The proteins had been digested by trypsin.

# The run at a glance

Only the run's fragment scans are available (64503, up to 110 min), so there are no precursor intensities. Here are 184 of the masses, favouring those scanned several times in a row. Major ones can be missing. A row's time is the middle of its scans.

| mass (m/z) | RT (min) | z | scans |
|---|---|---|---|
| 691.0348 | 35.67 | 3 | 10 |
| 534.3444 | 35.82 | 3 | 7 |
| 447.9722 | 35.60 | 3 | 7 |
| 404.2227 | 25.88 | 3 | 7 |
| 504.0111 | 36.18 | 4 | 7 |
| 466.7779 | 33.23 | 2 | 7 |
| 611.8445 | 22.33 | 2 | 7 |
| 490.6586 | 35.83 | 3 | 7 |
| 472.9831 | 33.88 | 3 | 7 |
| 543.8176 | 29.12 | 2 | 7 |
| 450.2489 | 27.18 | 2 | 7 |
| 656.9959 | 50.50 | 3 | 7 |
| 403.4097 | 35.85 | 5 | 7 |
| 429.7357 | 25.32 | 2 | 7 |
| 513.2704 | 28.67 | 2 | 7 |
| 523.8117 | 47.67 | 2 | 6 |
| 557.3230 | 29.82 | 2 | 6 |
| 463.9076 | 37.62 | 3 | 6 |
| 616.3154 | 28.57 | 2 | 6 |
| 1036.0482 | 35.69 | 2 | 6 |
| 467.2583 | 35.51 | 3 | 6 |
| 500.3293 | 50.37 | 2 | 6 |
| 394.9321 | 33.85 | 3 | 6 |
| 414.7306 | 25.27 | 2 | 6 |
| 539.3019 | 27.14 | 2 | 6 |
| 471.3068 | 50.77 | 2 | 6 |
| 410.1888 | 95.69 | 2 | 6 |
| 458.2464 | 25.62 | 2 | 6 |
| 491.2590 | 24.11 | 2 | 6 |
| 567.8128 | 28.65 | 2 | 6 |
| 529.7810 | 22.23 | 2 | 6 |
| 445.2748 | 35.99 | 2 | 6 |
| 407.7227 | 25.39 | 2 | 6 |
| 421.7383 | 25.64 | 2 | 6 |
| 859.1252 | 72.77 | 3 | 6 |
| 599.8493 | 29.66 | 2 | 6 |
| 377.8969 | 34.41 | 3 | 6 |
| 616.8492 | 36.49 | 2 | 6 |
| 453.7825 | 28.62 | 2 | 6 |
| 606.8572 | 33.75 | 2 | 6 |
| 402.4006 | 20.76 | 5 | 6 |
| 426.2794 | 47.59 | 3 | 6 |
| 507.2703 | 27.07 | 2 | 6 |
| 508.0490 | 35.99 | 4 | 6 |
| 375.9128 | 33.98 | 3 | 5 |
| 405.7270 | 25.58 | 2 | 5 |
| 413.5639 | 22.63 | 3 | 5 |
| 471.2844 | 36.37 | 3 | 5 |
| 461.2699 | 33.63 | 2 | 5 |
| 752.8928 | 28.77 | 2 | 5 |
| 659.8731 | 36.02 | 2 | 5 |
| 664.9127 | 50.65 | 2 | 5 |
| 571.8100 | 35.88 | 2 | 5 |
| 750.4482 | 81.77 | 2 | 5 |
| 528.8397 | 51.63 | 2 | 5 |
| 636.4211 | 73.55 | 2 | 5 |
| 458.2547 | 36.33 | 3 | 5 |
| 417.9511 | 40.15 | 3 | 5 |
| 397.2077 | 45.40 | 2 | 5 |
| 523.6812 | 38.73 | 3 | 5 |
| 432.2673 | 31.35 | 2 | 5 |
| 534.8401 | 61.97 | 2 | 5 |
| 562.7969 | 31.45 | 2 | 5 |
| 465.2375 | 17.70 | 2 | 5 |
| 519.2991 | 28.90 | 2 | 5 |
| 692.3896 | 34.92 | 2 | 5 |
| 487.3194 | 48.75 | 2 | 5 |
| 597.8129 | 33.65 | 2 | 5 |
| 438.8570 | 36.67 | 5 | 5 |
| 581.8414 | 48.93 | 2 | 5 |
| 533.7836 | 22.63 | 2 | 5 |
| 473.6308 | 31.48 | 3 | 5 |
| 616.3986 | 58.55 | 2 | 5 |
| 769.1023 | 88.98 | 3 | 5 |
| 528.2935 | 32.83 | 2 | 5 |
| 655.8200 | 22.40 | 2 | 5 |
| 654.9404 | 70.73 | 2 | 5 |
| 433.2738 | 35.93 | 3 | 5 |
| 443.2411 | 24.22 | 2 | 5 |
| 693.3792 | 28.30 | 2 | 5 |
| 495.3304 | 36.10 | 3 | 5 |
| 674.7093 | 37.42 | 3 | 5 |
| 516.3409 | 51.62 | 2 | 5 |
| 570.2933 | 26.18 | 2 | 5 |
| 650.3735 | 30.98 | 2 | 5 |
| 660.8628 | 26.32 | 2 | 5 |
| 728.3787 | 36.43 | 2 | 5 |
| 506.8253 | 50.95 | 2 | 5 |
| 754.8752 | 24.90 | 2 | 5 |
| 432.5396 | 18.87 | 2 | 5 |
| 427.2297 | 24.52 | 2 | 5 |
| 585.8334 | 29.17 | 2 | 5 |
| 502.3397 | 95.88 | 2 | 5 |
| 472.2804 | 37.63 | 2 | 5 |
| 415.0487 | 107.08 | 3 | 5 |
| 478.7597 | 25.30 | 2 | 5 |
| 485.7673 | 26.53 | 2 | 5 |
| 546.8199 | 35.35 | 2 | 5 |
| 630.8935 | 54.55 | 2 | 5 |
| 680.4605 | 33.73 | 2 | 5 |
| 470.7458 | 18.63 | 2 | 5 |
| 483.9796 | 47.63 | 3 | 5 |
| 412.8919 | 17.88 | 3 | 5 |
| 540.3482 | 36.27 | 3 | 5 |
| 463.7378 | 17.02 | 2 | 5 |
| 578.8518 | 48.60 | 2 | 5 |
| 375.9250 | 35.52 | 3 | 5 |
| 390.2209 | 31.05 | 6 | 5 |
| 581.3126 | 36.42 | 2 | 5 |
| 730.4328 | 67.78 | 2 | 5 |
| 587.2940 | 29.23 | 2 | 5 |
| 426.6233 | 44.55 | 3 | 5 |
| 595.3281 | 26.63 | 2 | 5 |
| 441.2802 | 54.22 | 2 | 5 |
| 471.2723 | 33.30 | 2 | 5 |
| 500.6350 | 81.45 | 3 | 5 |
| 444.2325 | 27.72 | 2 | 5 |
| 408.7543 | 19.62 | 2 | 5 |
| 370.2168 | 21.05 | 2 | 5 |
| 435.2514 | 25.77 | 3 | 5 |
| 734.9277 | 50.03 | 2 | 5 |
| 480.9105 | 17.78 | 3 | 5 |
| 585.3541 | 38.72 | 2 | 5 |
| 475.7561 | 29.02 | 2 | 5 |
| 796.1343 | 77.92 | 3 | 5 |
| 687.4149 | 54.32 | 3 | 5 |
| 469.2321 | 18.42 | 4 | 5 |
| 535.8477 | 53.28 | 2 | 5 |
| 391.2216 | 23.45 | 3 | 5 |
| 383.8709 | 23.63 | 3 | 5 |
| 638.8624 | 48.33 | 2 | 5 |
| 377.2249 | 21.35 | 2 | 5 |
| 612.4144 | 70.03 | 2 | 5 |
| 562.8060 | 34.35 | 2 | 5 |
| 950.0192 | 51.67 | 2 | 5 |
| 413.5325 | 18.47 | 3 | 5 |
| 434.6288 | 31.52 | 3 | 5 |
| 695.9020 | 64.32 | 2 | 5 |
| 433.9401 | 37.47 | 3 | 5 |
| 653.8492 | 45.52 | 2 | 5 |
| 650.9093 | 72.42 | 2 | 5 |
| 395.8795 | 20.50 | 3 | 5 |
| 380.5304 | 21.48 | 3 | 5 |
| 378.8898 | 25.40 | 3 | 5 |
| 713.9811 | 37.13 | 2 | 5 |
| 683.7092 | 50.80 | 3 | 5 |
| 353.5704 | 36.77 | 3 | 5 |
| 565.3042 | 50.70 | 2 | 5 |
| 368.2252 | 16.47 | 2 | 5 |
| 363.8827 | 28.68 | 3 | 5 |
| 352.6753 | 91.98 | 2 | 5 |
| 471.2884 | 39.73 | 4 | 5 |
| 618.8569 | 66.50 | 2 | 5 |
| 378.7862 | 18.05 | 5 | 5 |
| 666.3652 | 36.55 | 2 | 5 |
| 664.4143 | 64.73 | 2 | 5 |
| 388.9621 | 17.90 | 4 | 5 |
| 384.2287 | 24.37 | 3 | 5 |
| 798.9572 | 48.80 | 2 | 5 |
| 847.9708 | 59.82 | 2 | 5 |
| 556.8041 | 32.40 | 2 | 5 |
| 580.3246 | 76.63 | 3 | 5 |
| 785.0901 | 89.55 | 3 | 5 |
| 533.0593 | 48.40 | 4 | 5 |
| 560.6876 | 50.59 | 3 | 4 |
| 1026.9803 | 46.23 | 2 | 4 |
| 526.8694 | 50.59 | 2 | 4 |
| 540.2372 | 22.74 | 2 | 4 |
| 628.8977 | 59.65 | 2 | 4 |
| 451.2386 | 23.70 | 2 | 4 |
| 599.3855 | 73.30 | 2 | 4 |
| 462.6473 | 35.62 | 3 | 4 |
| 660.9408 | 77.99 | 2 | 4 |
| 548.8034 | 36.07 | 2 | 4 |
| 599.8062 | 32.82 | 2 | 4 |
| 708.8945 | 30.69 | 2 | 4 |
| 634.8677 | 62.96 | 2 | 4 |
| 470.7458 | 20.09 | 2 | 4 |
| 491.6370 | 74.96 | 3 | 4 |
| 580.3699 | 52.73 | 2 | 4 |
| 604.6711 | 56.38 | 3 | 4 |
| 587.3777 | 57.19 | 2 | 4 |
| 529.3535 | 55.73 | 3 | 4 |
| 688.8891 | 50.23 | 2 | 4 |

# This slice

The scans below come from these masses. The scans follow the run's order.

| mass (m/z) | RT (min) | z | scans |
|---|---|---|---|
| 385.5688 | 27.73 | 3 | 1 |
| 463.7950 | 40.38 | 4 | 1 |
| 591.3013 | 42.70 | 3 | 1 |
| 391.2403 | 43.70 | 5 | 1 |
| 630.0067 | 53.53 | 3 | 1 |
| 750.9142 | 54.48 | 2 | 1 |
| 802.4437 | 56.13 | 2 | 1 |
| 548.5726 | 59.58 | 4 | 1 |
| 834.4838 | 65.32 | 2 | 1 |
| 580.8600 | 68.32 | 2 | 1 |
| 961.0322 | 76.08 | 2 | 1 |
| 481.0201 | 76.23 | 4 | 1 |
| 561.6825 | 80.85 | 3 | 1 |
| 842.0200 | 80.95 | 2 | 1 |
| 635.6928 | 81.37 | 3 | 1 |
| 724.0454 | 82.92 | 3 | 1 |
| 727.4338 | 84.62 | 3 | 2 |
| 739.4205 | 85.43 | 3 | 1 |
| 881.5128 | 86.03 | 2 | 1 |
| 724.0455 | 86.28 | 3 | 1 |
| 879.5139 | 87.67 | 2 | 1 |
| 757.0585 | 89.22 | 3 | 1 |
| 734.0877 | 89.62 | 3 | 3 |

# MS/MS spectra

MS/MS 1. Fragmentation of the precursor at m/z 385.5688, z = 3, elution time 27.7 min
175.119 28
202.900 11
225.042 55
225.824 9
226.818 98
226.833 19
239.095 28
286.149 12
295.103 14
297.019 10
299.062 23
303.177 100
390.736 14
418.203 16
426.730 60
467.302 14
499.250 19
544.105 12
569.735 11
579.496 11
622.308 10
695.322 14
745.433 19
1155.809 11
Peaks accounted for: none
Candidate sequences: no peptide assigned

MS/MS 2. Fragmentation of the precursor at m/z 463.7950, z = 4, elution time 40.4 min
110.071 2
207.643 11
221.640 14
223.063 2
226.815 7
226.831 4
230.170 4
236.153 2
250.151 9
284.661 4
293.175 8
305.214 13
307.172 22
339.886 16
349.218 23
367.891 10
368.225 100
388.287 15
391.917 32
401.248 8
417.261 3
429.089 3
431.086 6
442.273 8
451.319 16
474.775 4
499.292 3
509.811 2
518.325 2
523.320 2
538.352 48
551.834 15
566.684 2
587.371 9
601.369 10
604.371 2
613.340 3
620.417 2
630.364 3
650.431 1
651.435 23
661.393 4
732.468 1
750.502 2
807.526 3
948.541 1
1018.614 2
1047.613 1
Peaks accounted for: y1+ +K(tmtpro) (451.32), y2+ +S (538.35), y3+ +I (651.44), y4+ +V (750.50), y5+ +G (807.53), y6++ +K(tmtpro) (620.42), b1+ +(tmtpro)-H (442.27), b1++ (221.64), b2+ +G (499.29), b2++ (250.15), b3+ +N (613.34), b3++ (307.17), b4++ +K(tmtpro) (523.32), b4+++ (349.22), b5++ +G (551.83), b5+++ (368.23), b6++ +V (601.37), b6+++ (401.25), internal GNK(tmtpro) (604.37), internal GNK(tmtpro)G (661.39), immonium H (110.07), intact tag (305.21)
Candidate sequences:
1. (tmtpro)-HGNK(tmtpro)GVISK(tmtpro), firm

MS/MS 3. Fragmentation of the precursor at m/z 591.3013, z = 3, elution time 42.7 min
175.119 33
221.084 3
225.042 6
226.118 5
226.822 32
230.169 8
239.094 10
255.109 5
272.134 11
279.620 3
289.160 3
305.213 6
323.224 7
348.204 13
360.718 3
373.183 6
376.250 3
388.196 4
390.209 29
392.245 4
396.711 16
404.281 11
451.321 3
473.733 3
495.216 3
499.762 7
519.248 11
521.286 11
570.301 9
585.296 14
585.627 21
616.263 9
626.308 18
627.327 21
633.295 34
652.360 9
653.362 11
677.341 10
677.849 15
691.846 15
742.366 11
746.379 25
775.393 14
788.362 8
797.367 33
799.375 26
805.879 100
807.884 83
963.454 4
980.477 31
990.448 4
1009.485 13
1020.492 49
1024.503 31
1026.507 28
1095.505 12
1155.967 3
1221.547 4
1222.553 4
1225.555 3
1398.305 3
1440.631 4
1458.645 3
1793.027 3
Peaks accounted for: y1+ +R (175.12), y2+ +N (289.16), y3+ +T (390.21), y4+ +E (519.25), y5+ +N (633.30), y6+ +L (746.38), y8+ +SF (980.48), y9+ +D (1095.51), y10++ +R (626.31), b1+ +(tmtpro)-S (392.25), b2+ +E (521.29), b4++ +RD (396.71), b6+ +SF (1026.51), b7++ +L (570.30), b8++ +N (627.33), b9++ +E (691.85), b10++ +T (742.37), y2-NH3+ (272.13), y3-NH3+ (373.18), y5-NH3+ (616.26), y8-NH3+ (963.45), b4-NH3+ (775.39), b4-NH3++ (388.20), b6-NH3+ (1009.49), p-H2O+++ (585.30), p-NH3+++ (585.63), intact tag (305.21)
Candidate sequences:
1. (tmtpro)-SERDSFLNETNR, firm

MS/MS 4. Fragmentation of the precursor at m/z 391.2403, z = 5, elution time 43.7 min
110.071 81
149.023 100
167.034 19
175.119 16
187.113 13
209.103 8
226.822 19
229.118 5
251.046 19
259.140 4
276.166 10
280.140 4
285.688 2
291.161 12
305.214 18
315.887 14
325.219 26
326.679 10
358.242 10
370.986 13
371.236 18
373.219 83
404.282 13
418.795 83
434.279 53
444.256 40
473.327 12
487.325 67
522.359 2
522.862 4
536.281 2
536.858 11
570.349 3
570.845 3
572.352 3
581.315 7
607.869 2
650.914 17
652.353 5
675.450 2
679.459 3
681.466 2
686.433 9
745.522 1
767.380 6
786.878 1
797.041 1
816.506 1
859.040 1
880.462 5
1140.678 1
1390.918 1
Peaks accounted for: y1+ +R (175.12), y2+ +T (276.17), y3+ +P (373.22), y3++ (187.11), y4+ +A (444.26), y5+ +H (581.32), y5++ (291.16), y6+ +A (652.35), y6++ (326.68), y7+ +D (767.38), y8+ +L (880.46), b1+ +(tmtpro)-V (404.28), b2++ +K(tmtpro) (418.80), b3++ +H (487.33), b3+++ (325.22), b4++ +V (536.86), b4+++ (358.24), b6++ +LD (650.91), b6+++ (434.28), b7++ +A (686.43), y2-NH3+ (259.14), internal AH (209.10), internal LD (229.12), internal AHA (280.14), immonium H (110.07), intact tag (305.21)
Candidate sequences:
1. (tmtpro)-VK(tmtpro)HVLDAHAPTR, firm

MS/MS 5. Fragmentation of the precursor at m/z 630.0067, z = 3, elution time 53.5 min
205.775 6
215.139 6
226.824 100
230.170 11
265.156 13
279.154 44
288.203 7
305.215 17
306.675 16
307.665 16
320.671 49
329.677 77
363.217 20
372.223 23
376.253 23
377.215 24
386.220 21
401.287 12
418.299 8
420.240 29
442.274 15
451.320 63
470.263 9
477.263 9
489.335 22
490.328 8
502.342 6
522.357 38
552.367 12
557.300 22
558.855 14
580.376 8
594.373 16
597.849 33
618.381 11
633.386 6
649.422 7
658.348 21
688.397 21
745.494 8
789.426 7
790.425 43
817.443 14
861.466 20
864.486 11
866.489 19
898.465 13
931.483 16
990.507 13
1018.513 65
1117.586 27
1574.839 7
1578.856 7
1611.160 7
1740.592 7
Peaks accounted for: y2+ +IR (288.20), y3+ +I (401.29), y6+ +SAE (688.40), y7+ +E (817.44), y8+ +N (931.48), y9+ +S (1018.51), y10+ +V (1117.59), b1+ +(tmtpro)-N(deam) (420.24), b2+ +H (557.30), b2++ (279.15), b3+ +T (658.35), b3++ (329.68), b4++ +I (386.22), b3-H2O++ (320.67), b4-H2O++ (377.22), b6-H2O++ (470.26), internal TI (215.14), intact tag (305.22)
Candidate sequences:
1. (tmtpro)-N(deam)HTIVSNESAEIIR, firm

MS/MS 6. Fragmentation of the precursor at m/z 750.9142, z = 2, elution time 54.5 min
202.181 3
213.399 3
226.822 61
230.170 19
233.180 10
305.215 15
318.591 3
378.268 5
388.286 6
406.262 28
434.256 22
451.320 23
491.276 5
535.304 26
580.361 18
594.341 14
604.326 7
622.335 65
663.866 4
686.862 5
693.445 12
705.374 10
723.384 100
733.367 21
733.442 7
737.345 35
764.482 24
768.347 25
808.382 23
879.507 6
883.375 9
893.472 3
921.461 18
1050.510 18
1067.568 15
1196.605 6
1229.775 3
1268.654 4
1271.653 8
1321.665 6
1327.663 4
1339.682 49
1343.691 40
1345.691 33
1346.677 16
Peaks accounted for: y1+ +K(tmtpro) (451.32), y2+ +E (580.36), y3+ +I (693.45), y4+ +A (764.48), y5+ +N(deam) (879.51), y7+ +GM (1067.57), b1+ +(tmtpro)-E (434.26), b2+ +G (491.28), b4+ +MN(deam) (737.35), b5+ +A (808.38), b6+ +I (921.46), b7+ +E (1050.51), a1+ (406.26), a6+ (893.47), intact tag (305.22)
Candidate sequences:
1. (tmtpro)-EGMN(deam)AIEK(tmtpro), firm

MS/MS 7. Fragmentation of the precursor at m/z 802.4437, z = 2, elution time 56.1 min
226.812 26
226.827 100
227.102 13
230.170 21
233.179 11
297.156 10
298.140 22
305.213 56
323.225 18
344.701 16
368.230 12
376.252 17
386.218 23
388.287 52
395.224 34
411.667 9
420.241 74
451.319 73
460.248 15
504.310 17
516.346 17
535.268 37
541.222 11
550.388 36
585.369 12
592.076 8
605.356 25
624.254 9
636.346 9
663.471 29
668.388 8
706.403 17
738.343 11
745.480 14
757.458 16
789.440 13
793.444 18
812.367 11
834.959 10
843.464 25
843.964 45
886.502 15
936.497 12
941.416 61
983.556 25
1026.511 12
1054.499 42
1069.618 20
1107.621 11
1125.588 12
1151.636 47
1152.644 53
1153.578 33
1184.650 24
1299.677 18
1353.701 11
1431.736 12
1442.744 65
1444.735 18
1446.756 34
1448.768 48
Peaks accounted for: y1+ +K(tmtpro) (451.32), y2+ +V (550.39), y3+ +I (663.47), y6+ +YNE (1069.62), y7+ +D (1184.65), b1+ +(tmtpro)-N(deam) (420.24), b2+ +D (535.27), b4+ +YN (812.37), b5+ +E (941.42), b6+ +I (1054.50), b7+ +V (1153.58), a6+ (1026.51), p-H2O++ (793.44), intact tag (305.21)
Candidate sequences:
1. (tmtpro)-N(deam)DYNEIVK(tmtpro), firm

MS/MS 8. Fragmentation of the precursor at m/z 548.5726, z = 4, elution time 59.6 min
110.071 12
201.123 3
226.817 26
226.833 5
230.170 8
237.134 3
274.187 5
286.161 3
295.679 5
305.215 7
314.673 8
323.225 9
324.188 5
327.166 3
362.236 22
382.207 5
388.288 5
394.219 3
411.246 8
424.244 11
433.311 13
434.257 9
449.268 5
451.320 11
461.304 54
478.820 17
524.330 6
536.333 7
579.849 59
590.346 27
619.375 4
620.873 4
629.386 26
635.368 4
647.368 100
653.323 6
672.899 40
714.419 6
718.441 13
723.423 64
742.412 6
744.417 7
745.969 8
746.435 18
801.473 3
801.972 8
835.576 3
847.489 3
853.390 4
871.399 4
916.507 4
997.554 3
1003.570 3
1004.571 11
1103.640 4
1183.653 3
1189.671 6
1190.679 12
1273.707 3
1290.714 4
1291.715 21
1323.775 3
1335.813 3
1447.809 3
Peaks accounted for: y2+ +VR (274.19), y3+ +H (411.25), y4+ +L (524.33), y5++ +K(tmtpro) (478.82), y6++ +D (536.33), y7++ +S (579.85), y8++ +V (629.39), y9++ +S (672.90), y10++ +T (723.42), y12++ +GV (801.47), b1+ +(tmtpro)-G (362.24), b2+ +V (461.30), b3+ +E (590.35), b4+ +G (647.37), b5+ +V (746.44), b6+ +T (847.49), y3-NH3+ (394.22), y8-NH3++ (620.87), y10-H2O++ (714.42), b7-H2O+ (916.51), a2+ (433.31), a4+ (619.38), a5+ (718.44), internal VT (201.12), internal HV (237.13), internal SDK(tmtpro) (635.37), immonium H (110.07), intact tag (305.22)
Candidate sequences:
1. (tmtpro)-GVEGVTSVSDK(tmtpro)LHVR, firm

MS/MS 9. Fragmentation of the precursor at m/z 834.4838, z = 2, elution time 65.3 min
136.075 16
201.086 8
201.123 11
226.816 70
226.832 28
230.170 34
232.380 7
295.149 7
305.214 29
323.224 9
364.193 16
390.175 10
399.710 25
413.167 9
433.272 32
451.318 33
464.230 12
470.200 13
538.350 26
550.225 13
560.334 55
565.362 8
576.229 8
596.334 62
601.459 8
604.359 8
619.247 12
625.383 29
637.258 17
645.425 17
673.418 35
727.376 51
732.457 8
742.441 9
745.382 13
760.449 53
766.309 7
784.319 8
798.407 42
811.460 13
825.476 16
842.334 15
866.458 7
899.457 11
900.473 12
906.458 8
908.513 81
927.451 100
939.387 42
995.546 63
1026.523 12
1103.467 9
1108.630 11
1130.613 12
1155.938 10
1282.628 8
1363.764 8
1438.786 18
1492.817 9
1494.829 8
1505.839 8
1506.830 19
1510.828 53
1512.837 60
Peaks accounted for: y1+ +K(tmtpro) (451.32), y2+ +S (538.35), y3+ +S (625.38), y4+ +W (811.46), y5+ +P (908.51), y6+ +S (995.55), y7+ +I (1108.63), b3+ +(tmtpro)-PGT (560.33), b4+ +I (673.42), b5+ +S (760.45), b8+ +PWS (1130.61), y8-H2O++ (596.33), b5-H2O+ (742.44), a4+ (645.43), a5+ (732.46), p-H2O++ (825.48), intact tag (305.21)
Candidate sequences:
1. (tmtpro)-PGTISPWSSK(tmtpro), firm

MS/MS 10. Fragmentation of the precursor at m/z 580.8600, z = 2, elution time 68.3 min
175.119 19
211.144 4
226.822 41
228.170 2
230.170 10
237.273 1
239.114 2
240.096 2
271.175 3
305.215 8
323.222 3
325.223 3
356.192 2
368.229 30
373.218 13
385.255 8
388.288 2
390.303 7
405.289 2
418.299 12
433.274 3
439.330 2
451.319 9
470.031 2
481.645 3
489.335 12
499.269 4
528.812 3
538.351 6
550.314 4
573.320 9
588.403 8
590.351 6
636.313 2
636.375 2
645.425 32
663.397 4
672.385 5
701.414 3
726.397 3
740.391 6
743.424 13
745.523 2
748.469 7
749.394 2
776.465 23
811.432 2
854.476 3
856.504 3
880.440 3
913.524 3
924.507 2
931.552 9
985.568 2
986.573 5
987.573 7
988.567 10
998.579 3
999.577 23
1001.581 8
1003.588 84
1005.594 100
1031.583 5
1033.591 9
Peaks accounted for: y1+ +R (175.12), y3+ +PI (385.26), y5+ +GM (573.32), y6+ +V (672.39), y7+ +A (743.42), b1+ +(tmtpro)-L (418.30), b2+ +A (489.34), b3+ +V (588.40), b4+ +G (645.43), b5+ +M (776.47), y2-NH3+ (271.18), y3-NH3+ (368.23), y4-NH3+ (499.27), y7-NH3+ (726.40), a1+ (390.30), a5+ (748.47), intact tag (305.22)
Candidate sequences:
1. (tmtpro)-LAVGMPIR, firm

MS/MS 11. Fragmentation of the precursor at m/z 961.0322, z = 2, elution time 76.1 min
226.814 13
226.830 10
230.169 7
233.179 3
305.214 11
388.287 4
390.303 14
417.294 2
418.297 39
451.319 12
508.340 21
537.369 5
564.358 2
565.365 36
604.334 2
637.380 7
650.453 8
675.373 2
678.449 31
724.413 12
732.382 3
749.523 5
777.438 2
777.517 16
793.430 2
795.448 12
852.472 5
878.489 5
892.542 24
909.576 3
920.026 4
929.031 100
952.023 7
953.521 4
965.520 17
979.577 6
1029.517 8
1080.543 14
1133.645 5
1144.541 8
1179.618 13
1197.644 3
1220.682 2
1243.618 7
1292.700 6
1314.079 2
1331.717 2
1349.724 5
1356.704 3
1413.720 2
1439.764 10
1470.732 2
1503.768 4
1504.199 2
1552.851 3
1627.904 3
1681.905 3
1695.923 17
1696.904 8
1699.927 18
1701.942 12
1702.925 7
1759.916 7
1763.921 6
Peaks accounted for: y1+ +K(tmtpro) (451.32), y2+ +G (508.34), y3+ +E (637.38), y4+ +S (724.41), y5+ +A (795.45), y7+ +SM(ox) (1029.52), y8+ +D (1144.54), y9+ +V (1243.62), y10+ +I (1356.70), y11+ +F (1503.77), b1+ +(tmtpro)-L (418.30), b2+ +F (565.37), b3+ +I (678.45), b4+ +V (777.52), b5+ +D (892.54), b6+ +S (979.58), b8+ +M(ox)A (1197.64), b10+ +SE (1413.72), b11+ +G (1470.73), y5-H2O+ (777.44), y6-CH4SO+ (878.49), y7-CH4SO+ (965.52), y8-CH4SO+ (1080.54), y9-CH4SO+ (1179.62), y10-CH4SO+ (1292.70), y11-CH4SO+ (1439.76), b8-CH4SO+ (1133.65), b9-CH4SO+ (1220.68), b10-CH4SO+ (1349.72), a1+ (390.30), a2+ (537.37), a3+ (650.45), a4+ (749.52), p-CH4SO++ (929.03), p-H2O++ (952.02), intact tag (305.21)
Candidate sequences:
1. (tmtpro)-LFIVDSM(ox)ASEGK(tmtpro), firm

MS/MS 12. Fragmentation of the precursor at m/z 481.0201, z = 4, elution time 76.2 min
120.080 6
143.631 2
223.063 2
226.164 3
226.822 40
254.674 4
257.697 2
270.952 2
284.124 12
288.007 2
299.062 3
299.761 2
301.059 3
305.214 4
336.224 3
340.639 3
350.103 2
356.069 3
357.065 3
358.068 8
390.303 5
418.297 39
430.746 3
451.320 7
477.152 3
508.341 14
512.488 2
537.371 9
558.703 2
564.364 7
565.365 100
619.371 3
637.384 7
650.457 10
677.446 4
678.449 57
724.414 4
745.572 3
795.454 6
Same neutral mass as scan 11, at another charge and at about the same time. Shared peaks include scan 11's b1+, b2+, b3+, y1+, y2+, y3+, y4+ and y5+.
Peaks accounted for: y1+ +K(tmtpro) (451.32), y1++ (226.16), y2+ +G (508.34), y2++ (254.67), y3+ +E (637.38), y4+ +S (724.41), y5+ +A (795.45), b1+ +(tmtpro)-L (418.30), b2+ +F (565.37), b3+ +I (678.45), y3-H2O+ (619.37), a1+ (390.30), a2+ (537.37), a3+ (650.46), internal DSM(ox) (350.10), immonium F (120.08), intact tag (305.21)
Candidate sequences:
1. (tmtpro)-LFIVDSM(ox)ASEGK(tmtpro), firm

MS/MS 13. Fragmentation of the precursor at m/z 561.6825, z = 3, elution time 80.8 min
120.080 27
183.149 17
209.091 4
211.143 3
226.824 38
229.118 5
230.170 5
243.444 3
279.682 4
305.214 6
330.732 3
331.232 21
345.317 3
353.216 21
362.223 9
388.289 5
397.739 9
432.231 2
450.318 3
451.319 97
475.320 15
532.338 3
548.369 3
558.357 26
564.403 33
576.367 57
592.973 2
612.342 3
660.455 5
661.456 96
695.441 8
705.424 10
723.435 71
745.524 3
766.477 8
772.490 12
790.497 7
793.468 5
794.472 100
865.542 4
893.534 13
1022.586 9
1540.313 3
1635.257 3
Peaks accounted for: y1+ +K(tmtpro) (451.32), y2+ +I (564.40), y3+ +P (661.46), y3++ (331.23), y4+ +E (790.50), b2+ +(tmtpro)-GL (475.32), b3+ +T (576.37), b4+ +F (723.44), b5+ +A (794.47), b6+ +V (893.53), b7+ +E (1022.59), y4-H2O+ (772.49), b3-H2O+ (558.36), b4-H2O+ (705.42), a3+ (548.37), a4+ (695.44), a5+ (766.48), a6+ (865.54), internal PI-CO (183.15), internal PI (211.14), internal VE (229.12), immonium F (120.08), intact tag (305.21)
Candidate sequences:
1. (tmtpro)-GLTFAVEPIK(tmtpro), firm

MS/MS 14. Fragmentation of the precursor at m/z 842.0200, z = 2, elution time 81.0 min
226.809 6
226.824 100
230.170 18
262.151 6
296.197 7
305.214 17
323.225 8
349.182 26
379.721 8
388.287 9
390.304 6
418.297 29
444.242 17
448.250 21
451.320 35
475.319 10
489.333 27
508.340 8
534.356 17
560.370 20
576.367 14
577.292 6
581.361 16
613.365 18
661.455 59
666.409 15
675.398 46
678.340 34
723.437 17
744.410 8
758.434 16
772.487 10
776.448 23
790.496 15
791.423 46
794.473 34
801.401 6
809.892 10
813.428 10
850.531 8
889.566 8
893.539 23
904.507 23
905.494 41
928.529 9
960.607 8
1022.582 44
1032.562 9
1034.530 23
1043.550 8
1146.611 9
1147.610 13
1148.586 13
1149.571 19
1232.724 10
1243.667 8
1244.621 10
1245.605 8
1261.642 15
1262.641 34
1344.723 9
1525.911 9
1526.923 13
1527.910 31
The same neutral mass as scan 13, in a different charge state and at about the same time. Shared peaks include scan 13's b3+, b4+, b5+, b6+, b7+, y1+, y3+ and y4+.
Peaks accounted for: y1+ +K(tmtpro) (451.32), y3+ +PI (661.46), y4+ +E (790.50), y5+ +V (889.57), y6+ +A (960.61), b2+ +(tmtpro)-GL (475.32), b3+ +T (576.37), b4+ +F (723.44), b5+ +A (794.47), b6+ +V (893.54), b7+ +E (1022.58), b9+ +PI (1232.72), y4-H2O+ (772.49), intact tag (305.21)
Candidate sequences:
1. (tmtpro)-GLTFAVEPIK(tmtpro), firm
Likely interfering peptide: (tmtpro)-LAADTEENIDNQLLTEVSSR/3 at m/z 841.43, with y2+ (262.15), y3+ (349.18), y4+ (448.25), b2+ (489.33), b3+ (560.37), y5+ (577.29), b4+ (675.40), y6+ (678.34), b5+ (776.45), y7+ (791.42), y8+ (904.51), b6+ (905.49), y9+ (1032.56), b7+ (1034.53), y10+ (1146.61), y11+ (1261.64)

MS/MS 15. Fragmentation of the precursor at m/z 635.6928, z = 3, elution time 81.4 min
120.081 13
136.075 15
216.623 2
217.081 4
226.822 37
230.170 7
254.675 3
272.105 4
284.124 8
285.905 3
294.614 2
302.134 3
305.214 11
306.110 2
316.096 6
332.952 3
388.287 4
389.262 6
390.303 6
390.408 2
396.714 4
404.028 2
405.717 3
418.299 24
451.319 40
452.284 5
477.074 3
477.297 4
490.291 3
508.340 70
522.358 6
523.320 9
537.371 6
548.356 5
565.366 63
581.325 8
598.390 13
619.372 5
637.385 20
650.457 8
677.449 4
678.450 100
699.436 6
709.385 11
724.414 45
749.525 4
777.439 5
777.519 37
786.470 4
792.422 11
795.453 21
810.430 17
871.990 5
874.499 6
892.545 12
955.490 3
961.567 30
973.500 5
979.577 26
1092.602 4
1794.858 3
Compared with scan 11, the neutral mass is about 15.99 Da lighter. Shared peaks include that scan's b4+, b5+, b6+, y1+, y2+, y3+, y4+ and y5+.
Peaks accounted for: y1+ +K(tmtpro) (451.32), y2+ +G (508.34), y2++ (254.68), y3+ +E (637.39), y4+ +S (724.41), y5+ +A (795.45), b1+ +(tmtpro)-L (418.30), b2+ +F (565.37), b3+ +I (678.45), b4+ +V (777.52), b5+ +D (892.55), b6+ +S (979.58), y3-H2O+ (619.37), y5-H2O+ (777.44), b6-H2O+ (961.57), b7-H2O+ (1092.60), a1+ (390.30), a2+ (537.37), a3+ (650.46), a4+ (749.53), internal SE (217.08), internal VDS-H2O (284.12), internal VDS (302.13), immonium F (120.08), intact tag (305.21)
Candidate sequences:
1. (tmtpro)-LFIVDSMASEGK(tmtpro), firm
Likely interfering peptide: (tmtpro)-FEQTYFSTFK(tmtpro)/3 at m/z 636.01, with b2+ (581.33), y2+ (598.39), y3+ (699.44), b3+ (709.39), y4+ (786.47), b4+ (810.43), b5+ (973.50)

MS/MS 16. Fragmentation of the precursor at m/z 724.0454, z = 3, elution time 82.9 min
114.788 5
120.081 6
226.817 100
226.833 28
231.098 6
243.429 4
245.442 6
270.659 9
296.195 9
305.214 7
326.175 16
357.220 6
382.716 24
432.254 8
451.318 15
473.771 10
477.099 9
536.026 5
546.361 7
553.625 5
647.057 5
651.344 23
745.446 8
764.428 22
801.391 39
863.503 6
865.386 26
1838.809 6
Peaks accounted for: y7+ (865.39), b3+ +(tmtpro)-M(ox)AQ (651.34), b4+ +L (764.43), b5+ +V (863.50), y7-CH4SO+ (801.39), intact tag (305.21)
Candidate sequences:
1. (tmtpro)-M(ox)AQLVTELVPTMDM(ox)VR, tentative
2. (tmtpro)-M(ox)AQLVTELVPTM(ox)DMVR, speculative
The doubt is over which residue is modified.

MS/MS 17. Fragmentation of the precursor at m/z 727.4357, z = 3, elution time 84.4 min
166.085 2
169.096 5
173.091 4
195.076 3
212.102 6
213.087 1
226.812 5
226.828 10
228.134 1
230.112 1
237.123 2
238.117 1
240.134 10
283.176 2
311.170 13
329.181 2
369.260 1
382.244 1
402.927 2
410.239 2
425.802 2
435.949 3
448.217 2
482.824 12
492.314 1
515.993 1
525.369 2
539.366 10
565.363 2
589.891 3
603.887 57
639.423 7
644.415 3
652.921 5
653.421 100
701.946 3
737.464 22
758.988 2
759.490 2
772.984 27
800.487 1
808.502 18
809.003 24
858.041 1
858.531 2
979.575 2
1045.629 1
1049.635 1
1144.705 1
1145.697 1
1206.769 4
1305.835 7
Peaks accounted for: y1+ +F (166.09), y2+ +A (237.12), b1++ +(tmtpro)-K(tmtpro) (369.26), b2++ +L (425.80), b3++ +N (482.82), b4++ +I (539.37), b5+ +E (1206.77), b5++ (603.89), b6+ +V (1305.84), b6++ (653.42), b7++ +P (701.95), b8++ +A (737.46), b9++ +A (772.98), b10++ +A (808.50), b11++ +V (858.04), y4-H2O+ (448.22), b6-H2O++ (644.42), internal PA (169.10), internal TA (173.09), internal QT-H2O (212.10), internal LN (228.13), internal QT (230.11), internal PAA (240.13), internal PAAA (311.17), internal VQT (329.18), internal PAAAV (410.24), b10++ M+1 (809.00)
Candidate sequences:
1. (tmtpro)-K(tmtpro)LNIEVPAAAVQTAF, firm

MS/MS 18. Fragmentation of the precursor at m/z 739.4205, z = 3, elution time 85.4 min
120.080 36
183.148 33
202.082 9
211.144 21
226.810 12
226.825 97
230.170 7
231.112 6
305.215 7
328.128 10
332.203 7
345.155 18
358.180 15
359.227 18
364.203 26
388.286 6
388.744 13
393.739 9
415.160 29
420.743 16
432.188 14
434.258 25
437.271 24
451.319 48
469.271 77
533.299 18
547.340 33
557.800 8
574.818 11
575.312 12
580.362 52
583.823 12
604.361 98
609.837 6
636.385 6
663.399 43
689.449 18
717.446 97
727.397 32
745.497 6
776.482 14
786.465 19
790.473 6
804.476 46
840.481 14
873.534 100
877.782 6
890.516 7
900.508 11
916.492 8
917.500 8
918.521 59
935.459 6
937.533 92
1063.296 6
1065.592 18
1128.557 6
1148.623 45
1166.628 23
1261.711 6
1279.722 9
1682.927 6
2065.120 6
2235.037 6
Peaks accounted for: y1+ +K(tmtpro) (451.32), y2+ +E (580.36), y3+ +M(ox) (727.40), y3++ (364.20), y4+ +L (840.48), y4++ (420.74), y5+ +P (937.53), y5++ (469.27), b1+ +(tmtpro)-E (434.26), b2+ +I (547.34), b3+ +G (604.36), b4+ +I (717.45), b5+ +S (804.48), b6+ +N (918.52), b7+ +F (1065.59), b8+ +T (1166.63), b9+ +I (1279.72), y3-CH4SO+ (663.40), y3-CH4SO++ (332.20), y4-CH4SO++ (388.74), y5-CH4SO+ (873.53), y5-CH4SO++ (437.27), b5-H2O+ (786.47), b6-H2O+ (900.51), b8-H2O+ (1148.62), b9-H2O+ (1261.71), a4+ (689.45), a5+ (776.48), internal IP-CO (183.15), internal SN (202.08), internal IP (211.14), internal PLM(ox) (358.18), immonium F (120.08), intact tag (305.22)
Candidate sequences:
1. (tmtpro)-EIGISNFTIPLM(ox)EK(tmtpro), firm

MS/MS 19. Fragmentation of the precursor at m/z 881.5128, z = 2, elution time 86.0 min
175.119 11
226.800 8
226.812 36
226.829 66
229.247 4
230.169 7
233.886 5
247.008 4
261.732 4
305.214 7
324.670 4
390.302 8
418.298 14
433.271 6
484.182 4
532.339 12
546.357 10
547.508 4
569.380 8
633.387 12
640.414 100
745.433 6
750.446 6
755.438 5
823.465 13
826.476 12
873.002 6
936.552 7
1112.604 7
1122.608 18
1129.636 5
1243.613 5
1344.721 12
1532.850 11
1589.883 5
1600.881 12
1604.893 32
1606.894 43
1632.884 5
Peaks accounted for: y1+ +R (175.12), y5+ (569.38), y6+ +A (640.41), y7+ +D (755.44), y8+ +A (826.48), y10+ +W(kyn)I (1129.64), y12+ +NT (1344.72), b1+ +(tmtpro)-L (418.30), b2+ +N (532.34), b3+ +T (633.39), b4+ +W(kyn) (823.47), b5+ +I (936.55), b7+ +AD (1122.61), y10-NH3+ (1112.60), a1+ (390.30), p-NH3++ (873.00), intact tag (305.21)
Candidate sequences:
1. (tmtpro)-LNTW(kyn)IADAPIALR, good

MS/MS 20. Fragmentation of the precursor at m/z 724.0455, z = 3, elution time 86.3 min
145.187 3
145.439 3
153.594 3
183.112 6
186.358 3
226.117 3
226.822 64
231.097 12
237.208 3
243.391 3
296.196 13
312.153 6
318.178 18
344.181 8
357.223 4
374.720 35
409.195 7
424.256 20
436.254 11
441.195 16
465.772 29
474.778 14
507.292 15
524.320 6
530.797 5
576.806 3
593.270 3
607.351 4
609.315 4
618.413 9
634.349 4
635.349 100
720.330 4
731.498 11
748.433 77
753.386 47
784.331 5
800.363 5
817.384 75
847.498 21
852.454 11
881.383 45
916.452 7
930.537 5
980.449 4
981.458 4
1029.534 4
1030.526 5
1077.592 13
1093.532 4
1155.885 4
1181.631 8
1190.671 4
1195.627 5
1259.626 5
Peaks accounted for: y6+ (784.33), y7+ +P (881.38), y7++ (441.20), y8+ +V (980.45), y9+ +L (1093.53), b1+ +(tmtpro)-M (436.25), b2+ +A (507.29), b3+ +Q (635.35), b4+ +L (748.43), b5+ +V (847.50), b7+ +TE (1077.59), b8+ +L (1190.67), y3-CH4SO+ (357.22), y6-CH4SO+ (720.33), y7-CH4SO+ (817.38), y7-CH4SO++ (409.20), y8-CH4SO+ (916.45), y9-CH4SO+ (1029.53), y11-CH4SO+ (1259.63), b6-H2O+ (930.54), a3+ (607.35), internal TEL (344.18), y8+ M+1 (981.46)
Candidate sequences:
1. (tmtpro)-MAQLVTELVPTM(ox)DM(ox)VR, firm

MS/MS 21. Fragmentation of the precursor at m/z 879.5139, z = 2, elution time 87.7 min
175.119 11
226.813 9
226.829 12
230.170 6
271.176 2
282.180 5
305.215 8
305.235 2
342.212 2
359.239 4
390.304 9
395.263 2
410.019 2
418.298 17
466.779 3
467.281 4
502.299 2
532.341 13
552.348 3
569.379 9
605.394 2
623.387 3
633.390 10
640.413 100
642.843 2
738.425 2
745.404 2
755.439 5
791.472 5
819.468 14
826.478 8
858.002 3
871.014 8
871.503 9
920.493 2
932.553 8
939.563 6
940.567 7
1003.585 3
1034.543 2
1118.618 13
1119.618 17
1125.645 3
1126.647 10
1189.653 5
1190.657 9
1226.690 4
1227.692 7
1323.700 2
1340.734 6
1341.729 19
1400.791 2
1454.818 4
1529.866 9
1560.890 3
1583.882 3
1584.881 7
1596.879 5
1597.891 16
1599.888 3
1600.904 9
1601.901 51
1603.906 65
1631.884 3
Against scan 19, the neutral mass is about 4.00 Da lighter. Shared peaks include that scan's b1+, b2+, b3+, y1+, y5+, y6+, y7+ and y8+. Shifted by that mass: that scan's b4+ to 819.47, b5+ to 932.55, b7+ to 1118.62, y10+ to 1125.65, y12+ to 1340.73.
Peaks accounted for: y1+ +R (175.12), y3+ +AL (359.24), y5+ +PI (569.38), y6+ +A (640.41), y7+ +D (755.44), y8+ +A (826.48), y9+ +I (939.56), y10+ +W (1125.65), y11+ +T (1226.69), y12+ +N (1340.73), b1+ +(tmtpro)-L (418.30), b2+ +N (532.34), b3+ +T (633.39), b4+ +W (819.47), b5+ +I (932.55), b6+ +A (1003.59), b7+ +D (1118.62), b8+ +A (1189.65), y2-NH3+ (271.18), y3-NH3+ (342.21), y5-NH3+ (552.35), y6-NH3+ (623.39), y12-NH3+ (1323.70), a1+ (390.30), a3+ (605.39), a4+ (791.47), internal API (282.18), internal PIAL (395.26), intact tag (305.22), b7+ M+1 (1119.62)
Candidate sequences:
1. (tmtpro)-LNTWIADAPIALR, firm

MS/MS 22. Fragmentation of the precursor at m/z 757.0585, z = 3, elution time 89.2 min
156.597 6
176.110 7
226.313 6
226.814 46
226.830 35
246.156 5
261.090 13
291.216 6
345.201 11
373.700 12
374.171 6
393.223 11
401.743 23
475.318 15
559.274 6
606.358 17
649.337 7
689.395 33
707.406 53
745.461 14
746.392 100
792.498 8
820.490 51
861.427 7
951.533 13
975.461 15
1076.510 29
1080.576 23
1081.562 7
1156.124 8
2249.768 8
Peaks accounted for: y2+ +AR (246.16), y3+ +F (393.22), y5+ +QQ (649.34), y6+ +P (746.39), y6++ (373.70), y8+ +ND (975.46), y9+ +T (1076.51), b2+ +(tmtpro)-GL (475.32), b3+ +M (606.36), b4+ +T (707.41), b5+ +L (820.49), b6+ +M (951.53), b7+ +E (1080.58), b4-H2O+ (689.40), a5+ (792.50), internal ME (261.09), internal LME (374.17)
Candidate sequences:
1. (tmtpro)-GLMTLMEITNDPQQFAR, firm

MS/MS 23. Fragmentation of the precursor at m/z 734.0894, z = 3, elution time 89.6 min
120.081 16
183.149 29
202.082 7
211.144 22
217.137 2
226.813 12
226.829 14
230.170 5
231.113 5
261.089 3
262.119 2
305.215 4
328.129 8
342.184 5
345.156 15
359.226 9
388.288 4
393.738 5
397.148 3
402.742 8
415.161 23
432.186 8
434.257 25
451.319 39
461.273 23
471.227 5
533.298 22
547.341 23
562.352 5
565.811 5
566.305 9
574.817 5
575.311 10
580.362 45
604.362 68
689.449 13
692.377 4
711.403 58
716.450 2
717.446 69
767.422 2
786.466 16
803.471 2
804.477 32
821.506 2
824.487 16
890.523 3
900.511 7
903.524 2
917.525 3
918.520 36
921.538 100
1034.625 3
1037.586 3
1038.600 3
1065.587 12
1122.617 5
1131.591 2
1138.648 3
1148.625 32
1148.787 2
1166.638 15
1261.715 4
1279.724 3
Against scan 18, the neutral mass is about 15.99 Da lighter. The peaks in common include scan 18's b4+, b5+, b6+, b7+, b8+, b9+, y1+ and y2+. Shifted by that mass, divided by the ion's charge: that scan's y3+ to 711.40, y4+ to 824.49, y5+ to 921.54, y5++ to 461.27.
Peaks accounted for: y1+ +K(tmtpro) (451.32), y2+ +E (580.36), y3+ +M (711.40), y4+ +L (824.49), y5+ +P (921.54), y5++ (461.27), y6+ +I (1034.63), b1+ +(tmtpro)-E (434.26), b2+ +I (547.34), b3+ +G (604.36), b4+ +I (717.45), b5+ +S (804.48), b6+ +N (918.52), b7+ +F (1065.59), b8+ +T (1166.64), b9+ +I (1279.72), y2-H2O+ (562.35), y5-H2O+ (903.52), b5-H2O+ (786.47), b6-H2O+ (900.51), b8-H2O+ (1148.63), b9-H2O+ (1261.72), a4+ (689.45), a6+ (890.52), a8+ (1138.65), internal IP-CO (183.15), internal SN (202.08), internal IP (211.14), internal ME (261.09), internal NF (262.12), internal PLM (342.18), internal PLME (471.23), immonium F (120.08), intact tag (305.22)
Candidate sequences:
1. (tmtpro)-EIGISNFTIPLMEK(tmtpro), firm

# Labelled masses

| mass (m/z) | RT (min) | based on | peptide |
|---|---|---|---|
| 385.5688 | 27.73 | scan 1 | not assigned |
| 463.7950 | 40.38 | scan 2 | (tmtpro)-HGNK(tmtpro)GVISK(tmtpro) |
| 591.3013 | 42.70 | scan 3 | (tmtpro)-SERDSFLNETNR |
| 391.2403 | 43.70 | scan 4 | (tmtpro)-VK(tmtpro)HVLDAHAPTR |
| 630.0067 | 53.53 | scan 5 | (tmtpro)-N(deam)HTIVSNESAEIIR |
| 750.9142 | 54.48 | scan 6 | (tmtpro)-EGMN(deam)AIEK(tmtpro) |
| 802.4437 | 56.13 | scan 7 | (tmtpro)-N(deam)DYNEIVK(tmtpro) |
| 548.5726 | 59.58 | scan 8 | (tmtpro)-GVEGVTSVSDK(tmtpro)LHVR |
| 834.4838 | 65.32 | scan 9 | (tmtpro)-PGTISPWSSK(tmtpro) |
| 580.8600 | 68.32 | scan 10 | (tmtpro)-LAVGMPIR |
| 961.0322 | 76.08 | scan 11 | (tmtpro)-LFIVDSM(ox)ASEGK(tmtpro) |
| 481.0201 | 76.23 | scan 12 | (tmtpro)-LFIVDSM(ox)ASEGK(tmtpro) |
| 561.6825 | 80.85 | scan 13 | (tmtpro)-GLTFAVEPIK(tmtpro) |
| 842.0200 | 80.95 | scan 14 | (tmtpro)-GLTFAVEPIK(tmtpro) |
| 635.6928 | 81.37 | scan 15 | (tmtpro)-LFIVDSMASEGK(tmtpro) |
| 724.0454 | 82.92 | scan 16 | (tmtpro)-M(ox)AQLVTELVPTMDM(ox)VR (site uncertain) |
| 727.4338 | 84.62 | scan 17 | (tmtpro)-K(tmtpro)LNIEVPAAAVQTAF |
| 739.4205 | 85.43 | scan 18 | (tmtpro)-EIGISNFTIPLM(ox)EK(tmtpro) |
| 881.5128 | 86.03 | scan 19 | (tmtpro)-LNTW(kyn)IADAPIALR |
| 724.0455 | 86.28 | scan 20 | (tmtpro)-MAQLVTELVPTM(ox)DM(ox)VR |
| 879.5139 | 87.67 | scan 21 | (tmtpro)-LNTWIADAPIALR |
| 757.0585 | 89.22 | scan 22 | (tmtpro)-GLMTLMEITNDPQQFAR |
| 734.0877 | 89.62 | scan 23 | (tmtpro)-EIGISNFTIPLMEK(tmtpro) |